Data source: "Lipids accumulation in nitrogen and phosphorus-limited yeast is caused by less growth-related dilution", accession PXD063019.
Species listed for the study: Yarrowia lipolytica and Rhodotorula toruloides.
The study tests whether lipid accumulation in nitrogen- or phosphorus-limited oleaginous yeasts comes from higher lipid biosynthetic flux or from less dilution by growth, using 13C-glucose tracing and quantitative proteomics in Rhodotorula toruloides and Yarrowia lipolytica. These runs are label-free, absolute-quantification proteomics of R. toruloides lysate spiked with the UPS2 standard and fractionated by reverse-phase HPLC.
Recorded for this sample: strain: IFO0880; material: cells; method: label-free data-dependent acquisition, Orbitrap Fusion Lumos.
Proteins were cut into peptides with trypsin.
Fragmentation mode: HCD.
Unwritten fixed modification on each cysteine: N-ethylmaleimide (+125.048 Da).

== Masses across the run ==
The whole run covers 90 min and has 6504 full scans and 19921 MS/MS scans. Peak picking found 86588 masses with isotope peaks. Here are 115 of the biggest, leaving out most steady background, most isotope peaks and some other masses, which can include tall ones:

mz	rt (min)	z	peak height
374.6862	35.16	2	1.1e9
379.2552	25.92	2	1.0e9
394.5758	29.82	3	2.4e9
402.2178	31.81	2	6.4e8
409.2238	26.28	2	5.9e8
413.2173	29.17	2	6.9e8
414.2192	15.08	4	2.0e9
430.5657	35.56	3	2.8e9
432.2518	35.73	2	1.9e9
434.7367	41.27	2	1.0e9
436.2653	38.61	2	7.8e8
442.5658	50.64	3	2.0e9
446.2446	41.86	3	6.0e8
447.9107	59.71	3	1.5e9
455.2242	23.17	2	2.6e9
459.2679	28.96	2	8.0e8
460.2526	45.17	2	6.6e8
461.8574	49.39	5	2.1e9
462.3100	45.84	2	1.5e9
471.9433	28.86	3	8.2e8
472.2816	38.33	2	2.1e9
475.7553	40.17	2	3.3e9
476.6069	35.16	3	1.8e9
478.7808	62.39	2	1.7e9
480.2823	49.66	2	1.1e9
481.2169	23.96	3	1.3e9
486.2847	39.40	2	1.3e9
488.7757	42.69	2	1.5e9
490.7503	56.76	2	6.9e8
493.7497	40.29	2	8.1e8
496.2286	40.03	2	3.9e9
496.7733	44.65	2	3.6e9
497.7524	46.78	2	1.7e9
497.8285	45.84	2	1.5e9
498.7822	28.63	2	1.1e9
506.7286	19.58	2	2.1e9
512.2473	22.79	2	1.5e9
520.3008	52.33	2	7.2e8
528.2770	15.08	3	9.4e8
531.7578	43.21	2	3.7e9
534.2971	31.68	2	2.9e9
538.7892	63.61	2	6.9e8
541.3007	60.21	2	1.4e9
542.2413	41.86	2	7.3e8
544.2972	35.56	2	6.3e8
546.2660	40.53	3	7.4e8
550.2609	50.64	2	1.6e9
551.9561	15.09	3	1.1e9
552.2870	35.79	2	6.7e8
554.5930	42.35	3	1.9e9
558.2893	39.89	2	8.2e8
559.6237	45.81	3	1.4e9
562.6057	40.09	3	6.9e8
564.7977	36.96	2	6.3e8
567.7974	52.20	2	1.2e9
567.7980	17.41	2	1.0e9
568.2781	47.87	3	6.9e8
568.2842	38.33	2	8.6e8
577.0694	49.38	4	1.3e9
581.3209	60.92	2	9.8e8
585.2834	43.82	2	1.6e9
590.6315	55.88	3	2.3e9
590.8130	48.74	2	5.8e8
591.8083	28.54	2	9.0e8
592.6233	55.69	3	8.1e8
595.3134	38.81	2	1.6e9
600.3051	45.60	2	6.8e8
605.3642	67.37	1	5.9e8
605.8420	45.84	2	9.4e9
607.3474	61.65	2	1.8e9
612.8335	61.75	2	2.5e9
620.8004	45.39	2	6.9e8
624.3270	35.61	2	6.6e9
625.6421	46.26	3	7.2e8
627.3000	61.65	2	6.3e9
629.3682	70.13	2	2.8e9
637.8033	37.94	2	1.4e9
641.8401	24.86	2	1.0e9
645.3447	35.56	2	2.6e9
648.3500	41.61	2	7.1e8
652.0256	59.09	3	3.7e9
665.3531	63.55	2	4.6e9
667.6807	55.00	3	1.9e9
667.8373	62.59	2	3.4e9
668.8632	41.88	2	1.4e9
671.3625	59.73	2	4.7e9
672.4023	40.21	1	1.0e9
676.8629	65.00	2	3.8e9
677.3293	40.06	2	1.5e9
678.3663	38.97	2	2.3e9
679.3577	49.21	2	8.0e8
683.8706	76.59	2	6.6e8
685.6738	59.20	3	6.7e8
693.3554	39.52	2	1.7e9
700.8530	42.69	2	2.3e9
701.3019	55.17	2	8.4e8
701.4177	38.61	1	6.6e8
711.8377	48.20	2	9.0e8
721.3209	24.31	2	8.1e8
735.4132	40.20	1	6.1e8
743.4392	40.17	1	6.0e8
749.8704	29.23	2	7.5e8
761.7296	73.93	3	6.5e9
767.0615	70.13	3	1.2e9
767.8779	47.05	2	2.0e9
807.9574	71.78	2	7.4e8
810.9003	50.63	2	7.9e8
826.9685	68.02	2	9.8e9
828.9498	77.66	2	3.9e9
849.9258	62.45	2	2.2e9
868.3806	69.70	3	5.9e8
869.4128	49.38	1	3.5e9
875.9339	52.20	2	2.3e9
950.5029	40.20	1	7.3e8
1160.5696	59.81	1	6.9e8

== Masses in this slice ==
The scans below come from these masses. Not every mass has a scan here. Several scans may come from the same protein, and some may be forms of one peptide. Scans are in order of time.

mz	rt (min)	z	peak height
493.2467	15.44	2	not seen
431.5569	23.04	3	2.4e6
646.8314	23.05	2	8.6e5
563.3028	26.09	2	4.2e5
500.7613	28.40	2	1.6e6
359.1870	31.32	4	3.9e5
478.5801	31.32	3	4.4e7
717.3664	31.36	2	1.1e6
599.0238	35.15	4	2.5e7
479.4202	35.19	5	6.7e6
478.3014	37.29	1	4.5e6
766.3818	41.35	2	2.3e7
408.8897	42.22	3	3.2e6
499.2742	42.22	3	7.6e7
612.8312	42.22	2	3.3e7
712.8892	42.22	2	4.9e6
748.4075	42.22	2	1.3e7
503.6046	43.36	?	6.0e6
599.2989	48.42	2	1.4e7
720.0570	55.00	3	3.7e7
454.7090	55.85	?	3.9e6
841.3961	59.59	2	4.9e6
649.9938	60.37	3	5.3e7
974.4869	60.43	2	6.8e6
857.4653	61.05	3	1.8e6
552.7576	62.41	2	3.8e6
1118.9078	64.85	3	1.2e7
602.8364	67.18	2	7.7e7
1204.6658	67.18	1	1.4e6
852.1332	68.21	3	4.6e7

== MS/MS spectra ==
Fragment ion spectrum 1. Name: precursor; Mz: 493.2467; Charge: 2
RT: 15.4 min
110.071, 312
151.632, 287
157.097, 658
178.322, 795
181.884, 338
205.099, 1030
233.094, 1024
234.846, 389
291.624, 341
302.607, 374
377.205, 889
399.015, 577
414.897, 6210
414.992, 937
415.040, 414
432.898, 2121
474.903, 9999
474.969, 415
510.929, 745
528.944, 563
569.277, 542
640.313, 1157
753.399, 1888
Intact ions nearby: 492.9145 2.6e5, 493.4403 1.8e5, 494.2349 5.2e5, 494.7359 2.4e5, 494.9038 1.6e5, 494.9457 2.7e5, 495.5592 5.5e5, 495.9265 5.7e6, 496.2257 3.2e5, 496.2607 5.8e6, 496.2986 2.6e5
Peak annotations:
y4+: 569.277
y5+: 640.313
y6+: 753.399
y6++: 377.205
b2+: 233.094
a2+: 205.099
H immonium: 110.071
Interpretation: TMLAQHER
Confidence: moderate
From: BY PROTMAP: gi|472586806|gb|EMS24325.1| single-strand binding protein [Rhodosporidium toruloides NP11] gi|647398218|emb|CDR41908.1| RHTO0S06e07712g1_1 [Rhodosporidium toruloides] (FGENESH: predicted gene_3.489, A0A0K3CC30), if the peptide is right

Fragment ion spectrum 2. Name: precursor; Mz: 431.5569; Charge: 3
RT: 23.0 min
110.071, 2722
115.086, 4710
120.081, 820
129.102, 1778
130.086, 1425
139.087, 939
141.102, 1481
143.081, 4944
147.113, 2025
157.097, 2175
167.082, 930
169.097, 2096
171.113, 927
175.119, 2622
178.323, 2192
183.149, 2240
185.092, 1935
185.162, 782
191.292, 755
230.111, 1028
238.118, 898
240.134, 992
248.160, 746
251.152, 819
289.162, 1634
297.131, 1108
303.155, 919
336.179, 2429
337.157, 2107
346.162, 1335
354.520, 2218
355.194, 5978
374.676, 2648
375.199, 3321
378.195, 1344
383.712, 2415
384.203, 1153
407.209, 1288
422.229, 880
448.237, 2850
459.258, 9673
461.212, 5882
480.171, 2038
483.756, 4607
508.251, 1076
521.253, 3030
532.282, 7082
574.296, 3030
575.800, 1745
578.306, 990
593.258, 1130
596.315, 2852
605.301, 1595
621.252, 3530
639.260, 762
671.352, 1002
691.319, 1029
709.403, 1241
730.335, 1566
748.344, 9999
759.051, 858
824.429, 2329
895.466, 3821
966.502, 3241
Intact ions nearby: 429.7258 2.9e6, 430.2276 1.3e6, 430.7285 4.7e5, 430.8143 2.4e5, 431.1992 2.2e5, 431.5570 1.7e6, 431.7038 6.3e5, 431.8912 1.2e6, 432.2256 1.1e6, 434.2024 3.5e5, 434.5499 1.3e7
Peak annotations:
y1+: 147.113
y2+: 248.160
y4+: 459.258
y5+: 596.315
y6+: 709.403
y7+: 824.429
y8+: 895.466
y8++: 448.237
y9+: 966.502
y9++: 483.756
y10++: 532.282
y11++: 575.800
y11+++: 384.203
b2+: 143.081
b3+: 230.111
y1-H2O+: 129.102
y1-NH3+: 130.086
y5-H2O+: 578.306
a2+: 115.086
PAA internal: 240.134
H immonium: 110.071
Interpretation: AASPAADIHPNTK
Confidence: very strong
From: BY PROTMAP: gi|342319447|gb|EGU11395.1| DEAH box polypeptide 36 [Rhodotorula glutinis ATCC 204091] (FGENESH: predicted gene_13.27, A0A0K3CT09)

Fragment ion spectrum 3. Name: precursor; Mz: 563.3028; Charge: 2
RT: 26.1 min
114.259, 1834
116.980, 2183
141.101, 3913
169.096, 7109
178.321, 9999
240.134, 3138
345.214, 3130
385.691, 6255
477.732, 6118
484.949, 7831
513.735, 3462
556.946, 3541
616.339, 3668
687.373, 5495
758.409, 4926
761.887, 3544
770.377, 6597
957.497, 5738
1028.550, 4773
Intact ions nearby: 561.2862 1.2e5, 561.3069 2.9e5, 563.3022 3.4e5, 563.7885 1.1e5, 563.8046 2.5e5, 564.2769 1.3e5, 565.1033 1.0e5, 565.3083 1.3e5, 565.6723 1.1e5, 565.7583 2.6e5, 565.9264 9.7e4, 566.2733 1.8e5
Peak annotations:
y5+: 616.339
y6+: 687.373
y7+: 758.409
y9+: 957.497
y10+: 1028.550
b2+: 169.096
b3+: 240.134
a2+: 141.101
Interpretation: PAAQAAQAELR
Confidence: very strong
From: BY PROTMAP: gi|342319447|gb|EGU11395.1| DEAH box polypeptide 36 [Rhodotorula glutinis ATCC 204091] (FGENESH: predicted gene_13.27, A0A0K3CT09)

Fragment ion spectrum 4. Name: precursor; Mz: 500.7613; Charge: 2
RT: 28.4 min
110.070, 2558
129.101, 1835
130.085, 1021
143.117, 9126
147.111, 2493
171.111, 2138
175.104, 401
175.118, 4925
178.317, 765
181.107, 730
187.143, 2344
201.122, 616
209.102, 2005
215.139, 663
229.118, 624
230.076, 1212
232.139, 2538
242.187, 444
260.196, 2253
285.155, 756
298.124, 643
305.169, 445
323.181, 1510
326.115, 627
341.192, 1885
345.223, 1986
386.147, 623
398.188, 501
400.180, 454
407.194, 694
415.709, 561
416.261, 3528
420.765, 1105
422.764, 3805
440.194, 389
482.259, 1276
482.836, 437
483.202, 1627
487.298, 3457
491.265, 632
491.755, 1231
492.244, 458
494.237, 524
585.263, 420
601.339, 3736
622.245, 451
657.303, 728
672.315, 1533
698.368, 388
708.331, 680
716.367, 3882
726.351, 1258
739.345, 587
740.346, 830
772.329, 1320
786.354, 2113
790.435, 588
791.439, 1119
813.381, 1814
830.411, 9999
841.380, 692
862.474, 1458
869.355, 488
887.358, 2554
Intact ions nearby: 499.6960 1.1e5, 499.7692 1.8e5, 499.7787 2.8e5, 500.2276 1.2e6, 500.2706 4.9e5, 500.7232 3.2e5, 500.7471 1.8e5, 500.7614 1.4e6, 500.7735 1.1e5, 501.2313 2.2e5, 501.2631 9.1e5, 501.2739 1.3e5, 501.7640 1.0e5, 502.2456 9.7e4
Peak annotations:
y1+: 175.118
y2+: 232.139
y3+: 345.223
y4+: 416.261
y5+: 487.298
y6+: 601.339
y7+: 716.367
y8+: 830.411
y8++: 415.709
b2+: 171.111
b3+: 285.155
b4+: 400.180
b6+: 585.263
y8-NH3+: 813.381
y8-NH3++: 407.194
a2+: 143.117
prec-H2O++: 491.755
prec-NH3++: 492.244
ND internal: 230.076
Interpretation: GINDNAALGR
Confidence: very strong
From: BY PROTMAP: gi|472585495|gb|EMS23049.1| regulator of chromosome condensation [Rhodosporidium toruloides NP11] gi|647399391|emb|CDR44129.1| RHTO0S09e00232g1_1 [Rhodosporidium toruloides] (FGENESH: predicted gene_11.330, A0A0K3CM03)

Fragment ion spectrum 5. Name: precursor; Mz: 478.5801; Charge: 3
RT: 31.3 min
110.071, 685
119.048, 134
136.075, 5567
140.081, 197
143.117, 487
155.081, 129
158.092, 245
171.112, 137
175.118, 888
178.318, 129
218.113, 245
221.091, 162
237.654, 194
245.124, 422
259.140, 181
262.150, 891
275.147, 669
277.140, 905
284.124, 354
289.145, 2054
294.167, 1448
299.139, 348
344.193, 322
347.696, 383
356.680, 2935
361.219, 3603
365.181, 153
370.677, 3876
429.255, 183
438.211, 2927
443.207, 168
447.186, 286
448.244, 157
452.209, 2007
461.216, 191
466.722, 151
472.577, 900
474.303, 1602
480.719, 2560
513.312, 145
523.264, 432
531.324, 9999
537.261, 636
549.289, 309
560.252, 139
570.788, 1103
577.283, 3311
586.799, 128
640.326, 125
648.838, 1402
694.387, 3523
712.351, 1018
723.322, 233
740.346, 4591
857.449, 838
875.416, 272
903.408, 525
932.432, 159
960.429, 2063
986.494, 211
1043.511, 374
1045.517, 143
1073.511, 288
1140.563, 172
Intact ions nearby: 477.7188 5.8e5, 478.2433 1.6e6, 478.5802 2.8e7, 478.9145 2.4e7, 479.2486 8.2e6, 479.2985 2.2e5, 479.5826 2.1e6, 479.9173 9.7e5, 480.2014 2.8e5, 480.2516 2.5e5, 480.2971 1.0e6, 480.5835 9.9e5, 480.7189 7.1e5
Peak annotations:
y1+: 175.118
y2+: 262.150
y3+: 361.219
y4+: 474.303
y4++: 237.654
y5+: 531.324
y6+: 694.387
y6++: 347.696
y7+: 857.449
y8+: 986.494
y9+: 1043.511
y10+: 1140.563
y10++: 570.788
y11++: 648.838
b2+: 294.167
b4+: 448.244
b5+: 577.283
b5++: 289.145
b6+: 740.346
b6++: 370.677
b7+: 903.408
b7++: 452.209
b8+: 960.429
b8++: 480.719
b9+: 1073.511
b9++: 537.261
b10++: 586.799
y1-NH3+: 158.092
y2-NH3+: 245.124
y3-NH3+: 344.193
y5-H2O+: 513.312
y11-NH3++: 640.326
b2-NH3+: 277.140
b5-NH3+: 560.252
b6-NH3+: 723.322
b7-H2O++: 443.207
a5+: 549.289
a6+: 712.351
a7+: 875.416
a8+: 932.432
a9+: 1045.517
prec-H2O+++: 472.577
GI-CO internal: 143.117
PG internal: 155.081
GI internal: 171.112
YG internal: 221.091
PGE internal: 284.124
PGEY internal: 447.186
H immonium: 110.071
Y immonium: 136.075
Interpretation: HRPGEYYGIVSR
Confidence: very strong
From: BY PROTMAP: gi|342319447|gb|EGU11395.1| DEAH box polypeptide 36 [Rhodotorula glutinis ATCC 204091] (FGENESH: predicted gene_13.27, A0A0K3CT09)

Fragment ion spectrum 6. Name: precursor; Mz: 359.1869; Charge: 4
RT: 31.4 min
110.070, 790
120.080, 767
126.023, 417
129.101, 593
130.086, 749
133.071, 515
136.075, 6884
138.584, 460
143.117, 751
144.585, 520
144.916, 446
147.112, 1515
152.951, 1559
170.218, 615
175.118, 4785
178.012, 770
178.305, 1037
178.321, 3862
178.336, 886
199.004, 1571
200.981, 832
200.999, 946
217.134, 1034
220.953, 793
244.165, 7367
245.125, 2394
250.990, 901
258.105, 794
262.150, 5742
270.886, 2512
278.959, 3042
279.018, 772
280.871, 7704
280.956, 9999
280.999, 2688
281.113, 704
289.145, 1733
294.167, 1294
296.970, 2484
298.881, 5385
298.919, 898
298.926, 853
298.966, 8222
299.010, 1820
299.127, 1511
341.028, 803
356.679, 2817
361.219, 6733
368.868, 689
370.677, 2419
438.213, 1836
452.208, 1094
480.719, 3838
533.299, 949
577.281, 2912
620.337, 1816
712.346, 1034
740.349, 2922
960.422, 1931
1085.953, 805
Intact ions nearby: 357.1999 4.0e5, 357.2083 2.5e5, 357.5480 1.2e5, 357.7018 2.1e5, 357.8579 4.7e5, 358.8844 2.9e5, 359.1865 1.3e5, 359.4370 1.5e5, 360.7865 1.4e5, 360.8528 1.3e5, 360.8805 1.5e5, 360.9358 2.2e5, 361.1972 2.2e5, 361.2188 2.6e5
Same neutral mass as scan 5, at another charge and at about the same time. The peaks in common include that scan's b6+, b6++, b7++, b8+, b8++, y1+, y2+ and y3+.
Peak annotations:
y1+: 175.118
y2+: 262.150
y3+: 361.219
b2+: 294.167
b5+: 577.281
b5++: 289.145
b6+: 740.349
b6++: 370.677
b7++: 452.208
b8+: 960.422
b8++: 480.719
y2-NH3+: 245.125
b2-H2O++: 138.584
a6+: 712.346
H immonium: 110.070
Y immonium: 136.075
Interpretation: HRPGEYYGIVSR
Confidence: very strong
From: BY PROTMAP: gi|342319447|gb|EGU11395.1| DEAH box polypeptide 36 [Rhodotorula glutinis ATCC 204091] (FGENESH: predicted gene_13.27, A0A0K3CT09)

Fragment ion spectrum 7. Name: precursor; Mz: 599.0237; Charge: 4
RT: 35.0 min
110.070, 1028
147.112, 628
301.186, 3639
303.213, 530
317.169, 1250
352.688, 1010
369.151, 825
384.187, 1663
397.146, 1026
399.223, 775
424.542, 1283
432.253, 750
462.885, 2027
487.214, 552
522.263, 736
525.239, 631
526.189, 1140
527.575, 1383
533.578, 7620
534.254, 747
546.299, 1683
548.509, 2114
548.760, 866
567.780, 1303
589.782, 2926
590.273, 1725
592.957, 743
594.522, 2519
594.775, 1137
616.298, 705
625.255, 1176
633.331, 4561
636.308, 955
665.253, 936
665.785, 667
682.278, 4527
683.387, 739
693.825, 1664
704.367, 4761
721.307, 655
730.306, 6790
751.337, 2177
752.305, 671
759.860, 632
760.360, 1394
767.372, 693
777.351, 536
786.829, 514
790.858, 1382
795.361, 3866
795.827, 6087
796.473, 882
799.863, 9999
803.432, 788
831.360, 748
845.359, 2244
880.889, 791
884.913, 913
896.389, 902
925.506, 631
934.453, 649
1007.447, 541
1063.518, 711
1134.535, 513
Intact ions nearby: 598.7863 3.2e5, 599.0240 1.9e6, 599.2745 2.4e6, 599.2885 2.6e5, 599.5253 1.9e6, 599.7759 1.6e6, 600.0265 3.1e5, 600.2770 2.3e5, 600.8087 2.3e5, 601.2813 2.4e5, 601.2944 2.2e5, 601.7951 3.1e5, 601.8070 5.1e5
Peak annotations:
y1+: 147.112
y2+: 303.213
y3+: 432.253
y4+: 546.299
y5+: 633.331
y5++: 317.169
y6+: 704.367
y6++: 352.688
y7+: 803.432
y9+: 1063.518
y10++: 567.780
y11++: 636.308
y11+++: 424.542
y12++: 693.825
y12+++: 462.885
y13++: 751.337
y14++: 799.863
y14+++: 533.578
y16++: 884.913
y17++: 934.453
y19++++: 534.254
y20++++: 548.509
b4+: 397.146
b5+: 526.189
b6+: 625.255
b7+: 682.278
b8+: 795.361
b10+: 1007.447
b13++: 665.785
b14++: 730.306
b15++: 795.827
b16++: 845.359
y5-NH3+: 616.298
y14-H2O++: 790.858
b8-H2O+: 777.351
b14-H2O++: 721.307
b15-H2O++: 786.829
a4+: 369.151
prec-H2O++++: 594.522
EVGL internal: 399.223
PDDHAE internal: 665.253
H immonium: 110.070
y20++++ 13C: 548.760
prec-H2O++++ 13C: 594.775
Interpretation: SDGHEVGLPDDHAEMVASNERK
Confidence: very strong
From: BY PROTMAP: gi|472585495|gb|EMS23049.1| regulator of chromosome condensation [Rhodosporidium toruloides NP11] gi|647399391|emb|CDR44129.1| RHTO0S09e00232g1_1 [Rhodosporidium toruloides] (FGENESH: predicted gene_11.330, A0A0K3CM03)

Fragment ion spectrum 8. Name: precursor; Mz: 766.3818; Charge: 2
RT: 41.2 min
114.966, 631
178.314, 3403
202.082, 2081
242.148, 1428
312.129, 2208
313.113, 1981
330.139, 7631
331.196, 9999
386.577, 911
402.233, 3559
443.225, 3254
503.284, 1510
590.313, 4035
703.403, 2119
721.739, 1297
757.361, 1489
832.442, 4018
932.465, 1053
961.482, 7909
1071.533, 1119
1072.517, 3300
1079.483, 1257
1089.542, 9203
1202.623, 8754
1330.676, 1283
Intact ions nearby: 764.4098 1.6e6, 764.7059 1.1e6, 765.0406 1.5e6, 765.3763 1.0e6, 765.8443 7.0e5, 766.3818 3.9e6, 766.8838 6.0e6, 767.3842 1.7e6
Peak annotations:
y3+: 331.196
y4+: 402.233
y5+: 503.284
y6+: 590.313
y7+: 703.403
y8+: 832.442
y9+: 961.482
y10+: 1089.542
y11+: 1202.623
y12+: 1330.676
b2+: 202.082
b3+: 330.139
b4+: 443.225
y10-H2O+: 1071.533
y10-NH3+: 1072.517
b3-H2O+: 312.129
b3-NH3+: 313.113
QL internal: 242.148
Interpretation: NSQLQEELSTAPSK
Confidence: very strong
From: a variant or close relative of Nuclear distribution protein PAC1 (PAC1, A0A511KGR0)

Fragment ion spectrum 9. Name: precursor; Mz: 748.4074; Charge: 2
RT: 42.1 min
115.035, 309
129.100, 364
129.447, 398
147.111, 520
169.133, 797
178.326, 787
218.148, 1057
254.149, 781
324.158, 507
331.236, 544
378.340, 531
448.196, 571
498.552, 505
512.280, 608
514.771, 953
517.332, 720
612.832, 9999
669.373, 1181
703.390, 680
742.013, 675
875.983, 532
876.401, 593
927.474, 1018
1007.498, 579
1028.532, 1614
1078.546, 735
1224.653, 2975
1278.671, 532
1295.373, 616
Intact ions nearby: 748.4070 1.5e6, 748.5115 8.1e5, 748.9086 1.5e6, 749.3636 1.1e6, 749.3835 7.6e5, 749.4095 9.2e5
Peak annotations:
y1+: 147.111
y2+: 218.148
y3+: 331.236
y5+: 517.332
y7+: 703.390
y9+: 927.474
y10+: 1028.532
y10++: 514.771
y12+: 1224.653
y12++: 612.832
y13++: 669.373
b13+: 1278.671
y1-H2O+: 129.100
b3-H2O+: 254.149
Interpretation: ASLPVTSHADSVIAK
Confidence: very strong
From: BY PROTMAP: gi|342319447|gb|EGU11395.1| DEAH box polypeptide 36 [Rhodotorula glutinis ATCC 204091] (FGENESH: predicted gene_13.27, A0A0K3CT09)

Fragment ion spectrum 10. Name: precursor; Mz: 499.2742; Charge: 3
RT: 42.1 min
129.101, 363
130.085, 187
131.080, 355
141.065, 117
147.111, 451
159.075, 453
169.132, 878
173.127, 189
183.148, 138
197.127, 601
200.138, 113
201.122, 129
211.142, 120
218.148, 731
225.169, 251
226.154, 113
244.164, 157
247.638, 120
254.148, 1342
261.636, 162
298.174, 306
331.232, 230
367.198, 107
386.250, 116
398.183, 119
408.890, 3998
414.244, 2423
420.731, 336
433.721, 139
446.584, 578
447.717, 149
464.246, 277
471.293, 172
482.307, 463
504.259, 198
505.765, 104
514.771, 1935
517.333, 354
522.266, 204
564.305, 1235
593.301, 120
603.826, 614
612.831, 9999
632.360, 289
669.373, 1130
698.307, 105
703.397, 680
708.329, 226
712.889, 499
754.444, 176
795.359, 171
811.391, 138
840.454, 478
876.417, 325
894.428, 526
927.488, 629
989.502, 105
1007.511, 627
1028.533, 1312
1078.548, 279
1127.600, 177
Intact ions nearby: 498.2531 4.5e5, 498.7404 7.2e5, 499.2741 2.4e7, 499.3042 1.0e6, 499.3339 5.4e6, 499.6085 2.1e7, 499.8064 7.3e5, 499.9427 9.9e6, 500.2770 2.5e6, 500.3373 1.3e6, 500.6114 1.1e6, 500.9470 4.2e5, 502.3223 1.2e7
The same neutral mass as scan 9, at another charge and at about the same time. Recurring here: that scan's y3+, y5+, y7+, y9+, y10+, y10++, y12++ and y13++.
Peak annotations:
y1+: 147.111
y2+: 218.148
y3+: 331.232
y5+: 517.333
y6+: 632.360
y7+: 703.397
y8+: 840.454
y8++: 420.731
y9+: 927.488
y9++: 464.246
y10+: 1028.533
y10++: 514.771
y11+: 1127.600
y11++: 564.305
y12++: 612.831
y12+++: 408.890
y13++: 669.373
y13+++: 446.584
y14++: 712.889
b2+: 159.075
y1-H2O+: 129.101
y1-NH3+: 130.085
y2-H2O+: 200.138
y2-NH3+: 201.122
y10-H2O++: 505.765
y12-H2O++: 603.826
b2-H2O+: 141.065
b3-H2O+: 254.148
a2+: 131.080
a3+: 244.164
PV-CO internal: 169.132
LP-CO internal: 183.148
PV internal: 197.127
LP internal: 211.142
SLP internal: 298.174
PVTSH internal: 522.266
PVTSHA internal: 593.301
Interpretation: ASLPVTSHADSVIAK
Confidence: very strong
From: BY PROTMAP: gi|342319447|gb|EGU11395.1| DEAH box polypeptide 36 [Rhodotorula glutinis ATCC 204091] (FGENESH: predicted gene_13.27, A0A0K3CT09)

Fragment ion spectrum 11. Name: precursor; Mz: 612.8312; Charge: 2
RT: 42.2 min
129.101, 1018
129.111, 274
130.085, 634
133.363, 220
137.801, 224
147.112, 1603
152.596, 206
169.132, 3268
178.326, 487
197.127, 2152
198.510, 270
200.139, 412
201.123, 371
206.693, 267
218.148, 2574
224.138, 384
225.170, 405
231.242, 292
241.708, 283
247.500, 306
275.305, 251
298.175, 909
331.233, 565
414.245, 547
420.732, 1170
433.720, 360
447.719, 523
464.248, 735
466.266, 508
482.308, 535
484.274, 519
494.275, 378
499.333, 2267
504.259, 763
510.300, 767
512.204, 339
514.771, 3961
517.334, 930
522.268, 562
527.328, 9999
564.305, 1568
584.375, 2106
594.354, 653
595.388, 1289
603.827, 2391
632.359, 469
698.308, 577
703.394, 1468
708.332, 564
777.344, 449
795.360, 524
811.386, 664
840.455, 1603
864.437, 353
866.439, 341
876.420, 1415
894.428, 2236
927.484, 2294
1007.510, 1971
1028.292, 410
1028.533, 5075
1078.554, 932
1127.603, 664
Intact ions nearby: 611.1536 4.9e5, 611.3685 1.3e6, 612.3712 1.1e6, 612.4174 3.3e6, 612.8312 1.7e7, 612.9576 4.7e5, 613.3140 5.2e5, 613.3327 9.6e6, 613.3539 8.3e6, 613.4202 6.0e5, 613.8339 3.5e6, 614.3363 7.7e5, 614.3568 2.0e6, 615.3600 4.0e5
Relative to scan 9, this peptide measures about 271.15 Da lighter. The two peak together, so the shorter may have broken off the longer in the ion source. The peaks in common include scan 9's y1+, y2+, y3+, y5+, y7+, y9+, y10+ and y10++. Shifted by that mass: that scan's b13+ to 1007.510 (b10+ here).
Peak annotations:
y1+: 147.112
y2+: 218.148
y3+: 331.233
y5+: 517.334
y6+: 632.359
y7+: 703.394
y8+: 840.455
y8++: 420.732
y9+: 927.484
y9++: 464.248
y10+: 1028.533
y10++: 514.771
y11+: 1127.603
y11++: 564.305
b2+: 197.127
b3+: 298.175
b5+: 522.268
b7+: 708.332
b8+: 795.360
b9+: 894.428
b9++: 447.719
b10+: 1007.510
b10++: 504.259
b11+: 1078.554
y1-H2O+: 129.101
y1-NH3+: 130.085
y2-H2O+: 200.139
y2-NH3+: 201.123
b8-H2O+: 777.344
b9-H2O+: 876.420
a2+: 169.132
a9+: 866.439
prec-H2O++: 603.827
Interpretation: PVTSHADSVIAK
Confidence: very strong
From: BY PROTMAP: gi|342319447|gb|EGU11395.1| DEAH box polypeptide 36 [Rhodotorula glutinis ATCC 204091] (FGENESH: predicted gene_13.27, A0A0K3CT09)

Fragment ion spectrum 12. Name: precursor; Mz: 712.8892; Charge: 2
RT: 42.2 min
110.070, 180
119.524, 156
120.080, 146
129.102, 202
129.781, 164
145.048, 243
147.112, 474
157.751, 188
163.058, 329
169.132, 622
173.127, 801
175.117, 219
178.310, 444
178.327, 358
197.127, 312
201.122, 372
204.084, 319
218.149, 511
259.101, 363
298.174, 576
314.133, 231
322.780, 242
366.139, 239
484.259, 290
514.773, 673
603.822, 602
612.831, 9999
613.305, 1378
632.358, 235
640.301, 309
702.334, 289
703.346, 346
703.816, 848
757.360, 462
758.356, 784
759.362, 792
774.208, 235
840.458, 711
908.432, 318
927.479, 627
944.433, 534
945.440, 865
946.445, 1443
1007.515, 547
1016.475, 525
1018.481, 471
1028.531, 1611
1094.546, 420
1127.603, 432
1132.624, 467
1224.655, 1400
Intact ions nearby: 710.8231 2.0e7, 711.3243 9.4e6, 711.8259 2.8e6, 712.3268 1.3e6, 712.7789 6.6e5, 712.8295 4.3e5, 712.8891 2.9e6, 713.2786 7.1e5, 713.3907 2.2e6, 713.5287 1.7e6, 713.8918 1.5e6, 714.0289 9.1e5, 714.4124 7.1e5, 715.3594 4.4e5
Against scan 9, this peptide measures about 71.04 Da lighter. The two peak together, so the shorter may have broken off the longer in the ion source. The peaks in common include that scan's y1+, y2+, y9+, y10+, y10++, y12+ and y12++. Shifted by that mass: that scan's y7+ to 632.358 (y6+ here).
Peak annotations:
y1+: 147.112
y2+: 218.149
y6+: 632.358
y8+: 840.458
y9+: 927.479
y10+: 1028.531
y10++: 514.773
y11+: 1127.603
y12+: 1224.655
y12++: 612.831
b2+: 201.122
b3+: 298.174
b9+: 908.432
b11+: 1094.546
y1-H2O+: 129.102
y12-H2O++: 603.822
a2+: 173.127
PV-CO internal: 169.132
PV internal: 197.127
H immonium: 110.070
Interpretation: SLPVTSHADSVIAK
Confidence: very strong
From: BY PROTMAP: gi|342319447|gb|EGU11395.1| DEAH box polypeptide 36 [Rhodotorula glutinis ATCC 204091] (FGENESH: predicted gene_13.27, A0A0K3CT09)

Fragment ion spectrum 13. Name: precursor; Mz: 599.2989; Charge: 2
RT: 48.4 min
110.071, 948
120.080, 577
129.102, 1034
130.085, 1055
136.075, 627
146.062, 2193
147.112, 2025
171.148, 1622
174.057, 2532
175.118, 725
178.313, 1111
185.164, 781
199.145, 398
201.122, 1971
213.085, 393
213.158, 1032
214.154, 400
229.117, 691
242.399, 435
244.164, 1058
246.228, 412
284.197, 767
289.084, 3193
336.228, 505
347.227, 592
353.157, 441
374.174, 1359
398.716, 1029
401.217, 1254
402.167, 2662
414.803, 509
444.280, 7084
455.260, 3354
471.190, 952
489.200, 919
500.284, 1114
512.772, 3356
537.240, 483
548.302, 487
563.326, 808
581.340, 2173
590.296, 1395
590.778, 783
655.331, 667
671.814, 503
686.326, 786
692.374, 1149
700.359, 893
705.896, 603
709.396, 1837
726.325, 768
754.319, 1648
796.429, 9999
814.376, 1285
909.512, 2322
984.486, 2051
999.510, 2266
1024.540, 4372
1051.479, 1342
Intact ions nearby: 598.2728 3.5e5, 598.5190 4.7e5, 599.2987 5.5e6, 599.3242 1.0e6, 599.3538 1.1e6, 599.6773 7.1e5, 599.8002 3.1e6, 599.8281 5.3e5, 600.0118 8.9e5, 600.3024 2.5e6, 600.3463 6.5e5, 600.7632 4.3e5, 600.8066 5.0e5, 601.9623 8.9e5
Peak annotations:
y1+: 147.112
y3+: 347.227
y4+: 444.280
y5+: 581.340
y6+: 709.396
y7+: 796.429
y7++: 398.716
y8+: 909.512
y8++: 455.260
y9+: 1024.540
y9++: 512.772
b1+: 174.057
b2+: 289.084
b3+: 402.167
b4+: 489.200
b6+: 754.319
b9+: 1051.479
y1-H2O+: 129.102
y1-NH3+: 130.085
y5-H2O+: 563.326
y6-NH3+: 692.374
b4-H2O+: 471.190
a1+: 146.062
a3+: 374.174
a6+: 726.325
prec-H2O++: 590.296
prec-NH3++: 590.778
LS internal: 201.122
DL internal: 229.117
SQH internal: 353.157
H immonium: 110.071
Interpretation: [Acetyl]-MDLSQHPSIK
Confidence: very strong
From: Uncharacterized protein (FGENESH: predicted gene_14.26, A0A0K3CQ61)

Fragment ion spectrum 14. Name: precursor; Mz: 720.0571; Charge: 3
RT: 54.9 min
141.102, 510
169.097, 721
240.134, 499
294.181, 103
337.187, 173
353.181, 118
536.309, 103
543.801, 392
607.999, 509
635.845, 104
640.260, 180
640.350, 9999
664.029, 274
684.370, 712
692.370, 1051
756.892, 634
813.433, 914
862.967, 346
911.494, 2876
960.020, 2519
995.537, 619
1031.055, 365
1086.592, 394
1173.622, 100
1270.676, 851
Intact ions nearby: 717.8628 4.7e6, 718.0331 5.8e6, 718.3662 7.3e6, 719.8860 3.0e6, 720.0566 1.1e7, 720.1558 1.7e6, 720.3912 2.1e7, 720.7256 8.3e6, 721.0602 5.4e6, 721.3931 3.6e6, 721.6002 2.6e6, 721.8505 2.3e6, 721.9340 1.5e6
Peak annotations:
y14++: 692.370
y15++: 756.892
y16++: 813.433
y17++: 862.967
y18++: 911.494
y19++: 960.020
y19+++: 640.350
y20++: 995.537
y20+++: 664.029
y21++: 1031.055
b2+: 169.097
b3+: 240.134
b4+: 337.187
a2+: 141.102
PPV internal: 294.181
PPVLE internal: 536.309
Interpretation: PAAPPVLEPVGSVAERPASSAR
Confidence: strong
From: Uncharacterized protein (FGENESH: predicted gene_2.336, A0A0K3CDS5)

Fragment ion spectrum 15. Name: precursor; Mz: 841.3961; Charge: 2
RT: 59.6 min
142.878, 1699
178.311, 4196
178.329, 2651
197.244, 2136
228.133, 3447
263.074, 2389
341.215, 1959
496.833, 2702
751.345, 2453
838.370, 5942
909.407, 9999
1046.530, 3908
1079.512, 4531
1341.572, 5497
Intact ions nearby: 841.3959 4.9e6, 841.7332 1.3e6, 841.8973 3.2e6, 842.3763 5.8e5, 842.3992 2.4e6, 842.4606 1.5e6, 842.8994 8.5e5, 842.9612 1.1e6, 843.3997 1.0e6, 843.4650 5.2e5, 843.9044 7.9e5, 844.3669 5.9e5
Peak annotations:
y7+: 751.345
y8+: 838.370
y9+: 909.407
y11+: 1079.512
y13+: 1341.572
b3+: 228.133
b4+: 341.215
Interpretation: GGLIDM[Oxidation]GIASGAESMTR
Confidence: strong
From: Nuclear distribution protein PAC1 (PAC1, A0A511KGR0)

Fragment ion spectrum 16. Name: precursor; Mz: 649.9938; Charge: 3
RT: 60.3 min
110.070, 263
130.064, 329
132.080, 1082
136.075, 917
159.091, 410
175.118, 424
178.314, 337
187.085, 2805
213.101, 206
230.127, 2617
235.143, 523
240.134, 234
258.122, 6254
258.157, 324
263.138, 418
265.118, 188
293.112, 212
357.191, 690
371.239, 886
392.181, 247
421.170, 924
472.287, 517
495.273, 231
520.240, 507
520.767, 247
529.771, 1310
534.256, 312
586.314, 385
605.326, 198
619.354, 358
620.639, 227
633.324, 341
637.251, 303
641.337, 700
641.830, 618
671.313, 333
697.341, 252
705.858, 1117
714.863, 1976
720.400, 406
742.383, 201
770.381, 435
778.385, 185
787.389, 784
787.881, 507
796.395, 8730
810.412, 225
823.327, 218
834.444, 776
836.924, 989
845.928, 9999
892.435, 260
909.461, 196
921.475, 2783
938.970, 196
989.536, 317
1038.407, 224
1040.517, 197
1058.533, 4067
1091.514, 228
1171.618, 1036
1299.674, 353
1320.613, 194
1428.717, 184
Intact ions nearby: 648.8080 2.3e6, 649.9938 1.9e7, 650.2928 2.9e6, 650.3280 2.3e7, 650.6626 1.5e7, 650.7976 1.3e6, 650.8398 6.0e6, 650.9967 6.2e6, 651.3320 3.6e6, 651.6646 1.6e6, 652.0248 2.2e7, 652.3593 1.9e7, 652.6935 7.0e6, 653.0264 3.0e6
Peak annotations:
y1+: 175.118
y3+: 371.239
y4+: 472.287
y5+: 619.354
y6+: 720.400
y7+: 834.444
y8+: 921.475
y9+: 1058.533
y9++: 529.771
y10+: 1171.618
y10++: 586.314
y11+: 1299.674
y12+: 1428.717
y12++: 714.863
y13++: 796.395
y14++: 845.928
y15++: 938.970
b2+: 258.122
b3+: 357.191
y9-H2O+: 1040.517
y9-H2O++: 520.767
y11-H2O++: 641.337
y11-NH3++: 641.830
y12-H2O++: 705.858
y13-H2O++: 787.389
y13-NH3++: 787.881
y14-H2O++: 836.924
a2+: 230.127
VY-CO internal: 235.143
VY internal: 263.138
YE-CO internal: 265.118
YE internal: 293.112
VYE internal: 392.181
YEQ internal: 421.170
VYEQ internal: 520.240
YEQI internal: 534.256
H immonium: 110.070
Y immonium: 136.075
W immonium: 159.091
Interpretation: AWVYEQIHSNTFTPVR
Confidence: very strong
From: Uncharacterized protein (FGENESH: predicted gene_14.26, A0A0K3CQ61)

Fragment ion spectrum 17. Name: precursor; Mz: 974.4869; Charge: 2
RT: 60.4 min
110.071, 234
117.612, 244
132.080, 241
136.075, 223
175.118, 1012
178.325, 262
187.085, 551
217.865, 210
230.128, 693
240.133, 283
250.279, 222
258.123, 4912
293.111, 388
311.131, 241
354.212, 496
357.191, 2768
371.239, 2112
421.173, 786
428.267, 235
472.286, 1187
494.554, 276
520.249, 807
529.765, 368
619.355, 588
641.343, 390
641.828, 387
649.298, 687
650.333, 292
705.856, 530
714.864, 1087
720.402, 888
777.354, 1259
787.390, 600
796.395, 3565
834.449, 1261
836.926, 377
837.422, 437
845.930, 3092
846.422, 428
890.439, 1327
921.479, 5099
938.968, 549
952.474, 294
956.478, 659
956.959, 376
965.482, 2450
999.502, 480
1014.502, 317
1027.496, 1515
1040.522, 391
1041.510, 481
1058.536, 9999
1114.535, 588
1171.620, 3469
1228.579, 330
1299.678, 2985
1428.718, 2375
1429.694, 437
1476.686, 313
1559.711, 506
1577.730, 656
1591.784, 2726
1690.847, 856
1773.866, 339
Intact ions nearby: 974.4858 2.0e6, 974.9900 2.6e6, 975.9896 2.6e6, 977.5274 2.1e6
The same neutral mass as scan 16, at another charge and at about the same time. Shared peaks include that scan's y9+, y10+, y11+, y12+, y12++, y13++, y14++ and y15++.
Peak annotations:
y1+: 175.118
y3+: 371.239
y4+: 472.286
y5+: 619.355
y6+: 720.402
y7+: 834.449
y8+: 921.479
y9+: 1058.536
y10+: 1171.620
y11+: 1299.678
y12+: 1428.718
y12++: 714.864
y13+: 1591.784
y13++: 796.395
y14+: 1690.847
y14++: 845.930
y15++: 938.968
b2+: 258.123
b3+: 357.191
b4+: 520.249
b5+: 649.298
b6+: 777.354
b7+: 890.439
b8+: 1027.496
b9+: 1114.535
b10+: 1228.579
b12+: 1476.686
b13+: 1577.730
b15+: 1773.866
y3-NH3+: 354.212
y9-H2O+: 1040.522
y9-NH3+: 1041.510
y11-H2O++: 641.343
y11-NH3++: 641.828
y12-H2O++: 705.856
y13-H2O++: 787.390
y14-H2O++: 836.926
y14-NH3++: 837.422
b13-H2O+: 1559.711
a2+: 230.128
a8+: 999.502
prec-H2O++: 965.482
YE internal: 293.111
YEQ internal: 421.173
H immonium: 110.071
Y immonium: 136.075
Interpretation: AWVYEQIHSNTFTPVR
Confidence: very strong
From: Uncharacterized protein (FGENESH: predicted gene_14.26, A0A0K3CQ61)

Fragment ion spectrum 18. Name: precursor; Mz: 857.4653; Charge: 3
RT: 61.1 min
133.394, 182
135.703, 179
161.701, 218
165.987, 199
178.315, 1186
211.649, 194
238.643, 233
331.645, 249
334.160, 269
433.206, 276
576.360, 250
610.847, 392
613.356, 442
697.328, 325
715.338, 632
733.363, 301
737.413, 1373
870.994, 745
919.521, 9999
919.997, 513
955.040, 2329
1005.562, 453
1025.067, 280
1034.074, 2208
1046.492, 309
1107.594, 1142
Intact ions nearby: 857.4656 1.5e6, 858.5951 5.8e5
Peak annotations:
y13++: 610.847
y16++: 737.413
y19++: 870.994
y20++: 919.521
y21++: 955.040
y22++: 1005.562
y23++: 1034.074
y24++: 1107.594
y23-H2O++: 1025.067
b8-H2O+: 715.338
Interpretation: AATLM[Oxidation]GTAPPAVPGVPGGAPVRPGLGSR
Confidence: strong
From: Adenylate cyclase (FGENESH: predicted gene_3.471, A0A0K3C8T6)

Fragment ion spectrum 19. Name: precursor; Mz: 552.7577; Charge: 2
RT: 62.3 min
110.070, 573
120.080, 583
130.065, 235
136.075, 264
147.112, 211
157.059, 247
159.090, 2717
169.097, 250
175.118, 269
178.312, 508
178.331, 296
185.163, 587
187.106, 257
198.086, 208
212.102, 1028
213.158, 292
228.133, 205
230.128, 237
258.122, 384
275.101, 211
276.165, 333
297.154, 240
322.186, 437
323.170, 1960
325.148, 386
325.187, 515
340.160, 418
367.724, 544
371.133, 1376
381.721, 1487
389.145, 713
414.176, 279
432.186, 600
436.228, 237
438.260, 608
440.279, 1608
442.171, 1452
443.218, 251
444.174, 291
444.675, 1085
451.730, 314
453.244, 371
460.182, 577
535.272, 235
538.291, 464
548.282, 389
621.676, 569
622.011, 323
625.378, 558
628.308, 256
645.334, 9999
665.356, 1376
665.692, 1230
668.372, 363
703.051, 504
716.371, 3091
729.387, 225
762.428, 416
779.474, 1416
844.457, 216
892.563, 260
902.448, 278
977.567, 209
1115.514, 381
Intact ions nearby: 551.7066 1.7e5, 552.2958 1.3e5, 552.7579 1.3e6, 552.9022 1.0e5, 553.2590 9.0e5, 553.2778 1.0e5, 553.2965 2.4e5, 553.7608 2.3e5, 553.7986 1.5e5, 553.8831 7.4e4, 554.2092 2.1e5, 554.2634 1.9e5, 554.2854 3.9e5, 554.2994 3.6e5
Peak annotations:
y1+: 175.118
y2+: 322.186
y4+: 548.282
y5+: 645.334
y5++: 323.170
y6+: 716.371
y7+: 902.448
y7++: 451.730
b3+: 389.145
b4+: 460.182
y5-NH3+: 628.308
y7-NH3++: 443.218
b3-H2O+: 371.133
b4-H2O+: 442.171
a4+: 432.186
AP internal: 169.097
WA-CO internal: 230.128
WA internal: 258.122
F immonium: 120.080
W immonium: 159.090
Interpretation: N[Deamidated]SWAPPEFR
Confidence: very strong
From: BY PROTMAP: gi|342319447|gb|EGU11395.1| DEAH box polypeptide 36 [Rhodotorula glutinis ATCC 204091] (FGENESH: predicted gene_13.27, A0A0K3CT09)

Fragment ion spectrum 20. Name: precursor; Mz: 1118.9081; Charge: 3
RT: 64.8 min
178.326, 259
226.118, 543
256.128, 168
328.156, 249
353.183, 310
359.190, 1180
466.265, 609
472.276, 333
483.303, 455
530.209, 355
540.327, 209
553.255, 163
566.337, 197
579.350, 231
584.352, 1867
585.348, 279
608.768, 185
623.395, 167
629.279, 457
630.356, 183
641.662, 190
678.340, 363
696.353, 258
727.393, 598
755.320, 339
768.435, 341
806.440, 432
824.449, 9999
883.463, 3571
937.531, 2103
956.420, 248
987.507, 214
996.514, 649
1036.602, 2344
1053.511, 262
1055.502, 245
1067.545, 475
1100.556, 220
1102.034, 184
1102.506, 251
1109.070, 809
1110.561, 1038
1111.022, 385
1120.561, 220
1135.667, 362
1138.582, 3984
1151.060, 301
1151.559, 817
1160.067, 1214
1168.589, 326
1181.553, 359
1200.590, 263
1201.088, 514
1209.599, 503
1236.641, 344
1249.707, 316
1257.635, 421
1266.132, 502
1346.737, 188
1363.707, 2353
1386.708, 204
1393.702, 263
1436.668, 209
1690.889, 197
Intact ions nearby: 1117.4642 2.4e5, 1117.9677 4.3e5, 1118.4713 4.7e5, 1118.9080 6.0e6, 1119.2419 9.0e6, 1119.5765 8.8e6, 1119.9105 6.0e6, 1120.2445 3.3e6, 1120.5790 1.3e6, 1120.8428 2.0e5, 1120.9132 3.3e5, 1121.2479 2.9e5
Peak annotations:
y3+: 359.190
y4+: 472.276
y7+: 727.393
y8+: 824.449
y9+: 937.531
y10+: 1036.602
y11+: 1135.667
y12+: 1249.707
y19++: 996.514
y21++: 1109.070
y24++: 1236.641
b5+: 483.303
b6+: 584.352
b8+: 768.435
b9+: 883.463
b11+: 1067.545
b12+: 1138.582
b14+: 1363.707
b21++: 1053.511
b23++: 1160.067
b24++: 1209.599
b25++: 1266.132
y8-H2O+: 806.440
y13-NH3+: 1346.737
y19-H2O++: 987.507
y21-NH3++: 1100.556
b6-H2O+: 566.337
b12-H2O+: 1120.561
b23-H2O++: 1151.060
b23-NH3++: 1151.559
b24-H2O++: 1200.590
b24-NH3++: 1201.088
b25-NH3++: 1257.635
PQ internal: 226.118
PSA internal: 256.128
PSAP internal: 353.183
PPGTL internal: 466.265
PTESD internal: 530.209
PTESDV internal: 629.279
Interpretation: RAALATPSDPSAPQPTESDVNNVVLPPGTLPDK
Confidence: very strong
From: DASH complex subunit DAD2 (FGENESH: predicted gene_7.156, A0A0K3CHA0)

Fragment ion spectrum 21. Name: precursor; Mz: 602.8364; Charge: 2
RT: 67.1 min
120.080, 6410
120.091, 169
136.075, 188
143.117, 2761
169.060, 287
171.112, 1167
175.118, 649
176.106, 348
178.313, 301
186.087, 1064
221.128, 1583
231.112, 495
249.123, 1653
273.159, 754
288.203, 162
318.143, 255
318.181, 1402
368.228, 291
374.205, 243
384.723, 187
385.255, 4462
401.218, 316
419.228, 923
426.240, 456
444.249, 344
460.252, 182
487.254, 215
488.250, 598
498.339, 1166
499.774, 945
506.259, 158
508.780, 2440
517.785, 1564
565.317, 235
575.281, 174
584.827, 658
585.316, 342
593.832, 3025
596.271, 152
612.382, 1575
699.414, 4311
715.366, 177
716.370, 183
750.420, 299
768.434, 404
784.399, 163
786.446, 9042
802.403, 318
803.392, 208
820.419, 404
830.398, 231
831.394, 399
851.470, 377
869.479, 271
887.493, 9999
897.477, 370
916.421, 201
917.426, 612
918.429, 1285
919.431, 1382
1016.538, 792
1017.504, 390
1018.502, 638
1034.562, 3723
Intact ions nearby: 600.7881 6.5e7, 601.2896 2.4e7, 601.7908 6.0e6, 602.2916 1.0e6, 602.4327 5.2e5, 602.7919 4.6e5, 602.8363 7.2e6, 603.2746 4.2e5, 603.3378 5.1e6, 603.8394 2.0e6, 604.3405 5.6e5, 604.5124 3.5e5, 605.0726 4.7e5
Peak annotations:
y1+: 175.118
y2+: 288.203
y3+: 385.255
y4+: 498.339
y5+: 612.382
y6+: 699.414
y7+: 786.446
y8+: 887.493
y8++: 444.249
y9+: 1034.562
y9++: 517.785
b2+: 171.112
b3+: 318.181
b4+: 419.228
b5+: 506.259
b8+: 820.419
y3-NH3+: 368.228
y7-H2O+: 768.434
y7-H2O++: 384.723
y8-H2O+: 869.479
y9-H2O++: 508.780
y10-H2O++: 565.317
b4-H2O+: 401.218
b5-H2O+: 488.250
b6-H2O+: 575.281
b8-H2O+: 802.403
b8-NH3+: 803.392
a2+: 143.117
prec-H2O++: 593.832
FT-CO internal: 221.128
FT-H2O internal: 231.112
FT internal: 249.123
F immonium: 120.080
Interpretation: GLFTSSNLPLR
Confidence: very strong
From: BY PROTMAP: gi|342319447|gb|EGU11395.1| DEAH box polypeptide 36 [Rhodotorula glutinis ATCC 204091] (FGENESH: predicted gene_13.27, A0A0K3CT09)

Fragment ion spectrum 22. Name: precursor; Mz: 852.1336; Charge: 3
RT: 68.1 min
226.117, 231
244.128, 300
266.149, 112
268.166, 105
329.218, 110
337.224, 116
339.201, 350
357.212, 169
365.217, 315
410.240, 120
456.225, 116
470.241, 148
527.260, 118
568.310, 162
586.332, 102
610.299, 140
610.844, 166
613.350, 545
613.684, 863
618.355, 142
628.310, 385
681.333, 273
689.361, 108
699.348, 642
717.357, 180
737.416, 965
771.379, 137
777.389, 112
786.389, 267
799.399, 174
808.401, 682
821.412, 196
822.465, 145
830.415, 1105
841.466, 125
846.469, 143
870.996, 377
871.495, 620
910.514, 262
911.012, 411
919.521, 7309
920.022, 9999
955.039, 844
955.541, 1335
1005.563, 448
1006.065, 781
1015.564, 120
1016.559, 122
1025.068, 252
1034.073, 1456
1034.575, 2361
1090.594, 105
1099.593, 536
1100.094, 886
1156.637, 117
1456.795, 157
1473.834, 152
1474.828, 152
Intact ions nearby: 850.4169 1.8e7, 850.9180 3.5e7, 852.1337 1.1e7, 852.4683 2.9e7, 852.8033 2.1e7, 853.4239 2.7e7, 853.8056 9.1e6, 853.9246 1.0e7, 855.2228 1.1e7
Compared with scan 18, this peptide measures about 16.00 Da lighter. The peaks in common include scan 18's y13++, y16++, y19++, y20++, y21++, y22++ and y23++. Shifted by that mass, divided by the ion's charge: scan 18's y24++ to 1099.593.
Peak annotations:
y6+: 586.332
y13++: 610.844
y16+: 1473.834
y16++: 737.416
y18++: 822.465
y19++: 870.996
y20++: 919.521
y21++: 955.039
y22++: 1005.563
y23++: 1034.073
y24++: 1099.593
b3+: 244.128
b4+: 357.212
b8+: 717.357
y16-NH3+: 1456.795
y20-H2O++: 910.514
y20-NH3++: 911.012
y24-H2O++: 1090.594
b3-H2O+: 226.117
b4-H2O+: 339.201
b5-H2O+: 470.241
b6-H2O+: 527.260
b7-H2O+: 628.310
b8-H2O+: 699.348
a4+: 329.218
a8+: 689.361
APP internal: 266.149
PAV internal: 268.166
PPAV internal: 365.217
y19++ 13C: 871.495
y20++ 13C: 920.022
y21++ 13C: 955.541
y22++ 13C: 1006.065
y23++ 13C: 1034.575
y24++ 13C: 1100.094
y16+ 13C: 1474.828
Interpretation: AATLMGTAPPAVPGVPGGAPVRPGLGSR
Confidence: strong
From: Adenylate cyclase (FGENESH: predicted gene_3.471, A0A0K3C8T6)

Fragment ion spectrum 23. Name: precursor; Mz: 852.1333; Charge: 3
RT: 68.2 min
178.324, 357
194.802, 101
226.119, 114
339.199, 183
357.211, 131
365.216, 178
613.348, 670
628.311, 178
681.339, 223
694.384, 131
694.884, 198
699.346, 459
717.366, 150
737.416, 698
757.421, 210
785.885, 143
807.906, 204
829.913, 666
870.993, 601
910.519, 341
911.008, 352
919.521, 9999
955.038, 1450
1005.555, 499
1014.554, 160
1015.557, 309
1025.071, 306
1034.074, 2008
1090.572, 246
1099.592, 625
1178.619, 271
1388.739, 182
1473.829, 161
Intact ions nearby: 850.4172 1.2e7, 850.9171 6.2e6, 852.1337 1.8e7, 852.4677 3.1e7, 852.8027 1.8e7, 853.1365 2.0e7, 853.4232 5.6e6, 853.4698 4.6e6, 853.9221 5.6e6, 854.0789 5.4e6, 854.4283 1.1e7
The same precursor as scan 22 and at about the same time. Recurring here: scan 22's y16+, y16++, y19++, y20++, y21++, y22++, y23++ and y24++.
Peak annotations:
y16+: 1473.829
y16++: 737.416
y19++: 870.993
y20++: 919.521
y21++: 955.038
y22++: 1005.555
y23++: 1034.074
y24++: 1099.592
b4+: 357.211
b13+: 1178.619
y20-H2O++: 910.519
y20-NH3++: 911.008
b3-H2O+: 226.119
b4-H2O+: 339.199
b7-H2O+: 628.311
b8-H2O+: 699.346
PPAV internal: 365.216
Interpretation: AATLMGTAPPAVPGVPGGAPVRPGLGSR
Confidence: strong
From: Adenylate cyclase (FGENESH: predicted gene_3.471, A0A0K3C8T6)

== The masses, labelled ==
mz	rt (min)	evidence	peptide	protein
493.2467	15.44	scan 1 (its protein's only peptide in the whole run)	TMLAQHER (uncertain)	BY PROTMAP: gi|472586806|gb|EMS24325.1| single-strand binding protein [Rhodosporidium toruloides NP11] gi|647398218|emb|CDR41908.1| RHTO0S06e07712g1_1 [Rhodosporidium toruloides] (A0A0K3CC30), if the peptide is right (rests on one peptide)
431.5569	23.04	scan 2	AASPAADIHPNTK	BY PROTMAP: gi|342319447|gb|EGU11395.1| DEAH box polypeptide 36 [Rhodotorula glutinis ATCC 204091] (A0A0K3CT09)
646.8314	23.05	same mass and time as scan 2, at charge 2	AASPAADIHPNTK	BY PROTMAP: gi|342319447|gb|EGU11395.1| DEAH box polypeptide 36 [Rhodotorula glutinis ATCC 204091] (A0A0K3CT09)
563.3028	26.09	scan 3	PAAQAAQAELR	BY PROTMAP: gi|342319447|gb|EGU11395.1| DEAH box polypeptide 36 [Rhodotorula glutinis ATCC 204091] (A0A0K3CT09)
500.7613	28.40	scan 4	GINDNAALGR	BY PROTMAP: gi|472585495|gb|EMS23049.1| regulator of chromosome condensation [Rhodosporidium toruloides NP11] gi|647399391|emb|CDR44129.1| RHTO0S09e00232g1_1 [Rhodosporidium toruloides] (A0A0K3CM03)
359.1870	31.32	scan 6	HRPGEYYGIVSR	BY PROTMAP: gi|342319447|gb|EGU11395.1| DEAH box polypeptide 36 [Rhodotorula glutinis ATCC 204091] (A0A0K3CT09)
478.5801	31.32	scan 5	HRPGEYYGIVSR	BY PROTMAP: gi|342319447|gb|EGU11395.1| DEAH box polypeptide 36 [Rhodotorula glutinis ATCC 204091] (A0A0K3CT09)
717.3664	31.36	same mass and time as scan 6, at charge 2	HRPGEYYGIVSR	BY PROTMAP: gi|342319447|gb|EGU11395.1| DEAH box polypeptide 36 [Rhodotorula glutinis ATCC 204091] (A0A0K3CT09)
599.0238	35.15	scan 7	SDGHEVGLPDDHAEMVASNERK	BY PROTMAP: gi|472585495|gb|EMS23049.1| regulator of chromosome condensation [Rhodosporidium toruloides NP11] gi|647399391|emb|CDR44129.1| RHTO0S09e00232g1_1 [Rhodosporidium toruloides] (A0A0K3CM03)
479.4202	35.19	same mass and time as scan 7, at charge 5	SDGHEVGLPDDHAEMVASNERK	BY PROTMAP: gi|472585495|gb|EMS23049.1| regulator of chromosome condensation [Rhodosporidium toruloides NP11] gi|647399391|emb|CDR44129.1| RHTO0S09e00232g1_1 [Rhodosporidium toruloides] (A0A0K3CM03)
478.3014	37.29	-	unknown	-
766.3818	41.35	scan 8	NSQLQEELSTAPSK	a variant or close relative of PAC1
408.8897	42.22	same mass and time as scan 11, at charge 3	PVTSHADSVIAK	BY PROTMAP: gi|342319447|gb|EGU11395.1| DEAH box polypeptide 36 [Rhodotorula glutinis ATCC 204091] (A0A0K3CT09)
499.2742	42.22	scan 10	ASLPVTSHADSVIAK	BY PROTMAP: gi|342319447|gb|EGU11395.1| DEAH box polypeptide 36 [Rhodotorula glutinis ATCC 204091] (A0A0K3CT09)
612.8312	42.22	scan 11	PVTSHADSVIAK	BY PROTMAP: gi|342319447|gb|EGU11395.1| DEAH box polypeptide 36 [Rhodotorula glutinis ATCC 204091] (A0A0K3CT09)
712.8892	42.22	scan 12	SLPVTSHADSVIAK	BY PROTMAP: gi|342319447|gb|EGU11395.1| DEAH box polypeptide 36 [Rhodotorula glutinis ATCC 204091] (A0A0K3CT09)
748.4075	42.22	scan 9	ASLPVTSHADSVIAK	BY PROTMAP: gi|342319447|gb|EGU11395.1| DEAH box polypeptide 36 [Rhodotorula glutinis ATCC 204091] (A0A0K3CT09)
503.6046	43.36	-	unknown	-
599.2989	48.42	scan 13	[Acetyl]-MDLSQHPSIK	Uncharacterized protein (A0A0K3CQ61)
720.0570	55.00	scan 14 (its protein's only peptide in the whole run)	PAAPPVLEPVGSVAERPASSAR	Uncharacterized protein (A0A0K3CDS5) (rests on one peptide)
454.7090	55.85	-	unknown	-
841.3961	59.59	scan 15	GGLIDM[Oxidation]GIASGAESMTR	PAC1
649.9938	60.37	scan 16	AWVYEQIHSNTFTPVR	Uncharacterized protein (A0A0K3CQ61)
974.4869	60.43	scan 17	AWVYEQIHSNTFTPVR	Uncharacterized protein (A0A0K3CQ61)
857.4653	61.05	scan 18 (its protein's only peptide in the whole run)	AATLM[Oxidation]GTAPPAVPGVPGGAPVRPGLGSR	Adenylate cyclase (A0A0K3C8T6) (rests on one peptide)
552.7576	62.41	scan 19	N[Deamidated]SWAPPEFR	BY PROTMAP: gi|342319447|gb|EGU11395.1| DEAH box polypeptide 36 [Rhodotorula glutinis ATCC 204091] (A0A0K3CT09)
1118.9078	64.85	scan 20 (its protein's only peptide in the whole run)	RAALATPSDPSAPQPTESDVNNVVLPPGTLPDK	DASH complex subunit DAD2 (A0A0K3CHA0) (rests on one peptide)
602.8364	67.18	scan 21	GLFTSSNLPLR	BY PROTMAP: gi|342319447|gb|EGU11395.1| DEAH box polypeptide 36 [Rhodotorula glutinis ATCC 204091] (A0A0K3CT09)
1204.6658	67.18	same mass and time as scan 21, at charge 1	GLFTSSNLPLR	BY PROTMAP: gi|342319447|gb|EGU11395.1| DEAH box polypeptide 36 [Rhodotorula glutinis ATCC 204091] (A0A0K3CT09)
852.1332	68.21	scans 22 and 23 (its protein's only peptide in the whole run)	AATLMGTAPPAVPGVPGGAPVRPGLGSR	Adenylate cyclase (A0A0K3C8T6) (rests on one peptide)

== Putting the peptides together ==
- Scans 2, 3, 5, 6, 9, 10, 11, 12, 19 and 21: 8 peptides of BY PROTMAP: gi|342319447|gb|EGU11395.1| DEAH box polypeptide 36 [Rhodotorula glutinis ATCC 204091] (FGENESH: predicted gene_13.27, A0A0K3CT09). These scans cover residues 203-213, 463-473, 507-521, 918-929, 1060-1068 and 1558-1570 of its 2277 residues.
- Scans 4 and 7: 2 peptides of BY PROTMAP: gi|472585495|gb|EMS23049.1| regulator of chromosome condensation [Rhodosporidium toruloides NP11] gi|647399391|emb|CDR44129.1| RHTO0S09e00232g1_1 [Rhodosporidium toruloides] (FGENESH: predicted gene_11.330, A0A0K3CM03). These scans cover residues 229-238 and 465-486 of its 722 residues.
- Scans 8 and 15: 2 peptides of Nuclear distribution protein PAC1 (PAC1, A0A511KGR0) or of its close relatives.
- Scans 13, 16 and 17: 2 peptides of Uncharacterized protein (FGENESH: predicted gene_14.26, A0A0K3CQ61). These scans cover residues 2-11 and 119-134 of its 134 residues.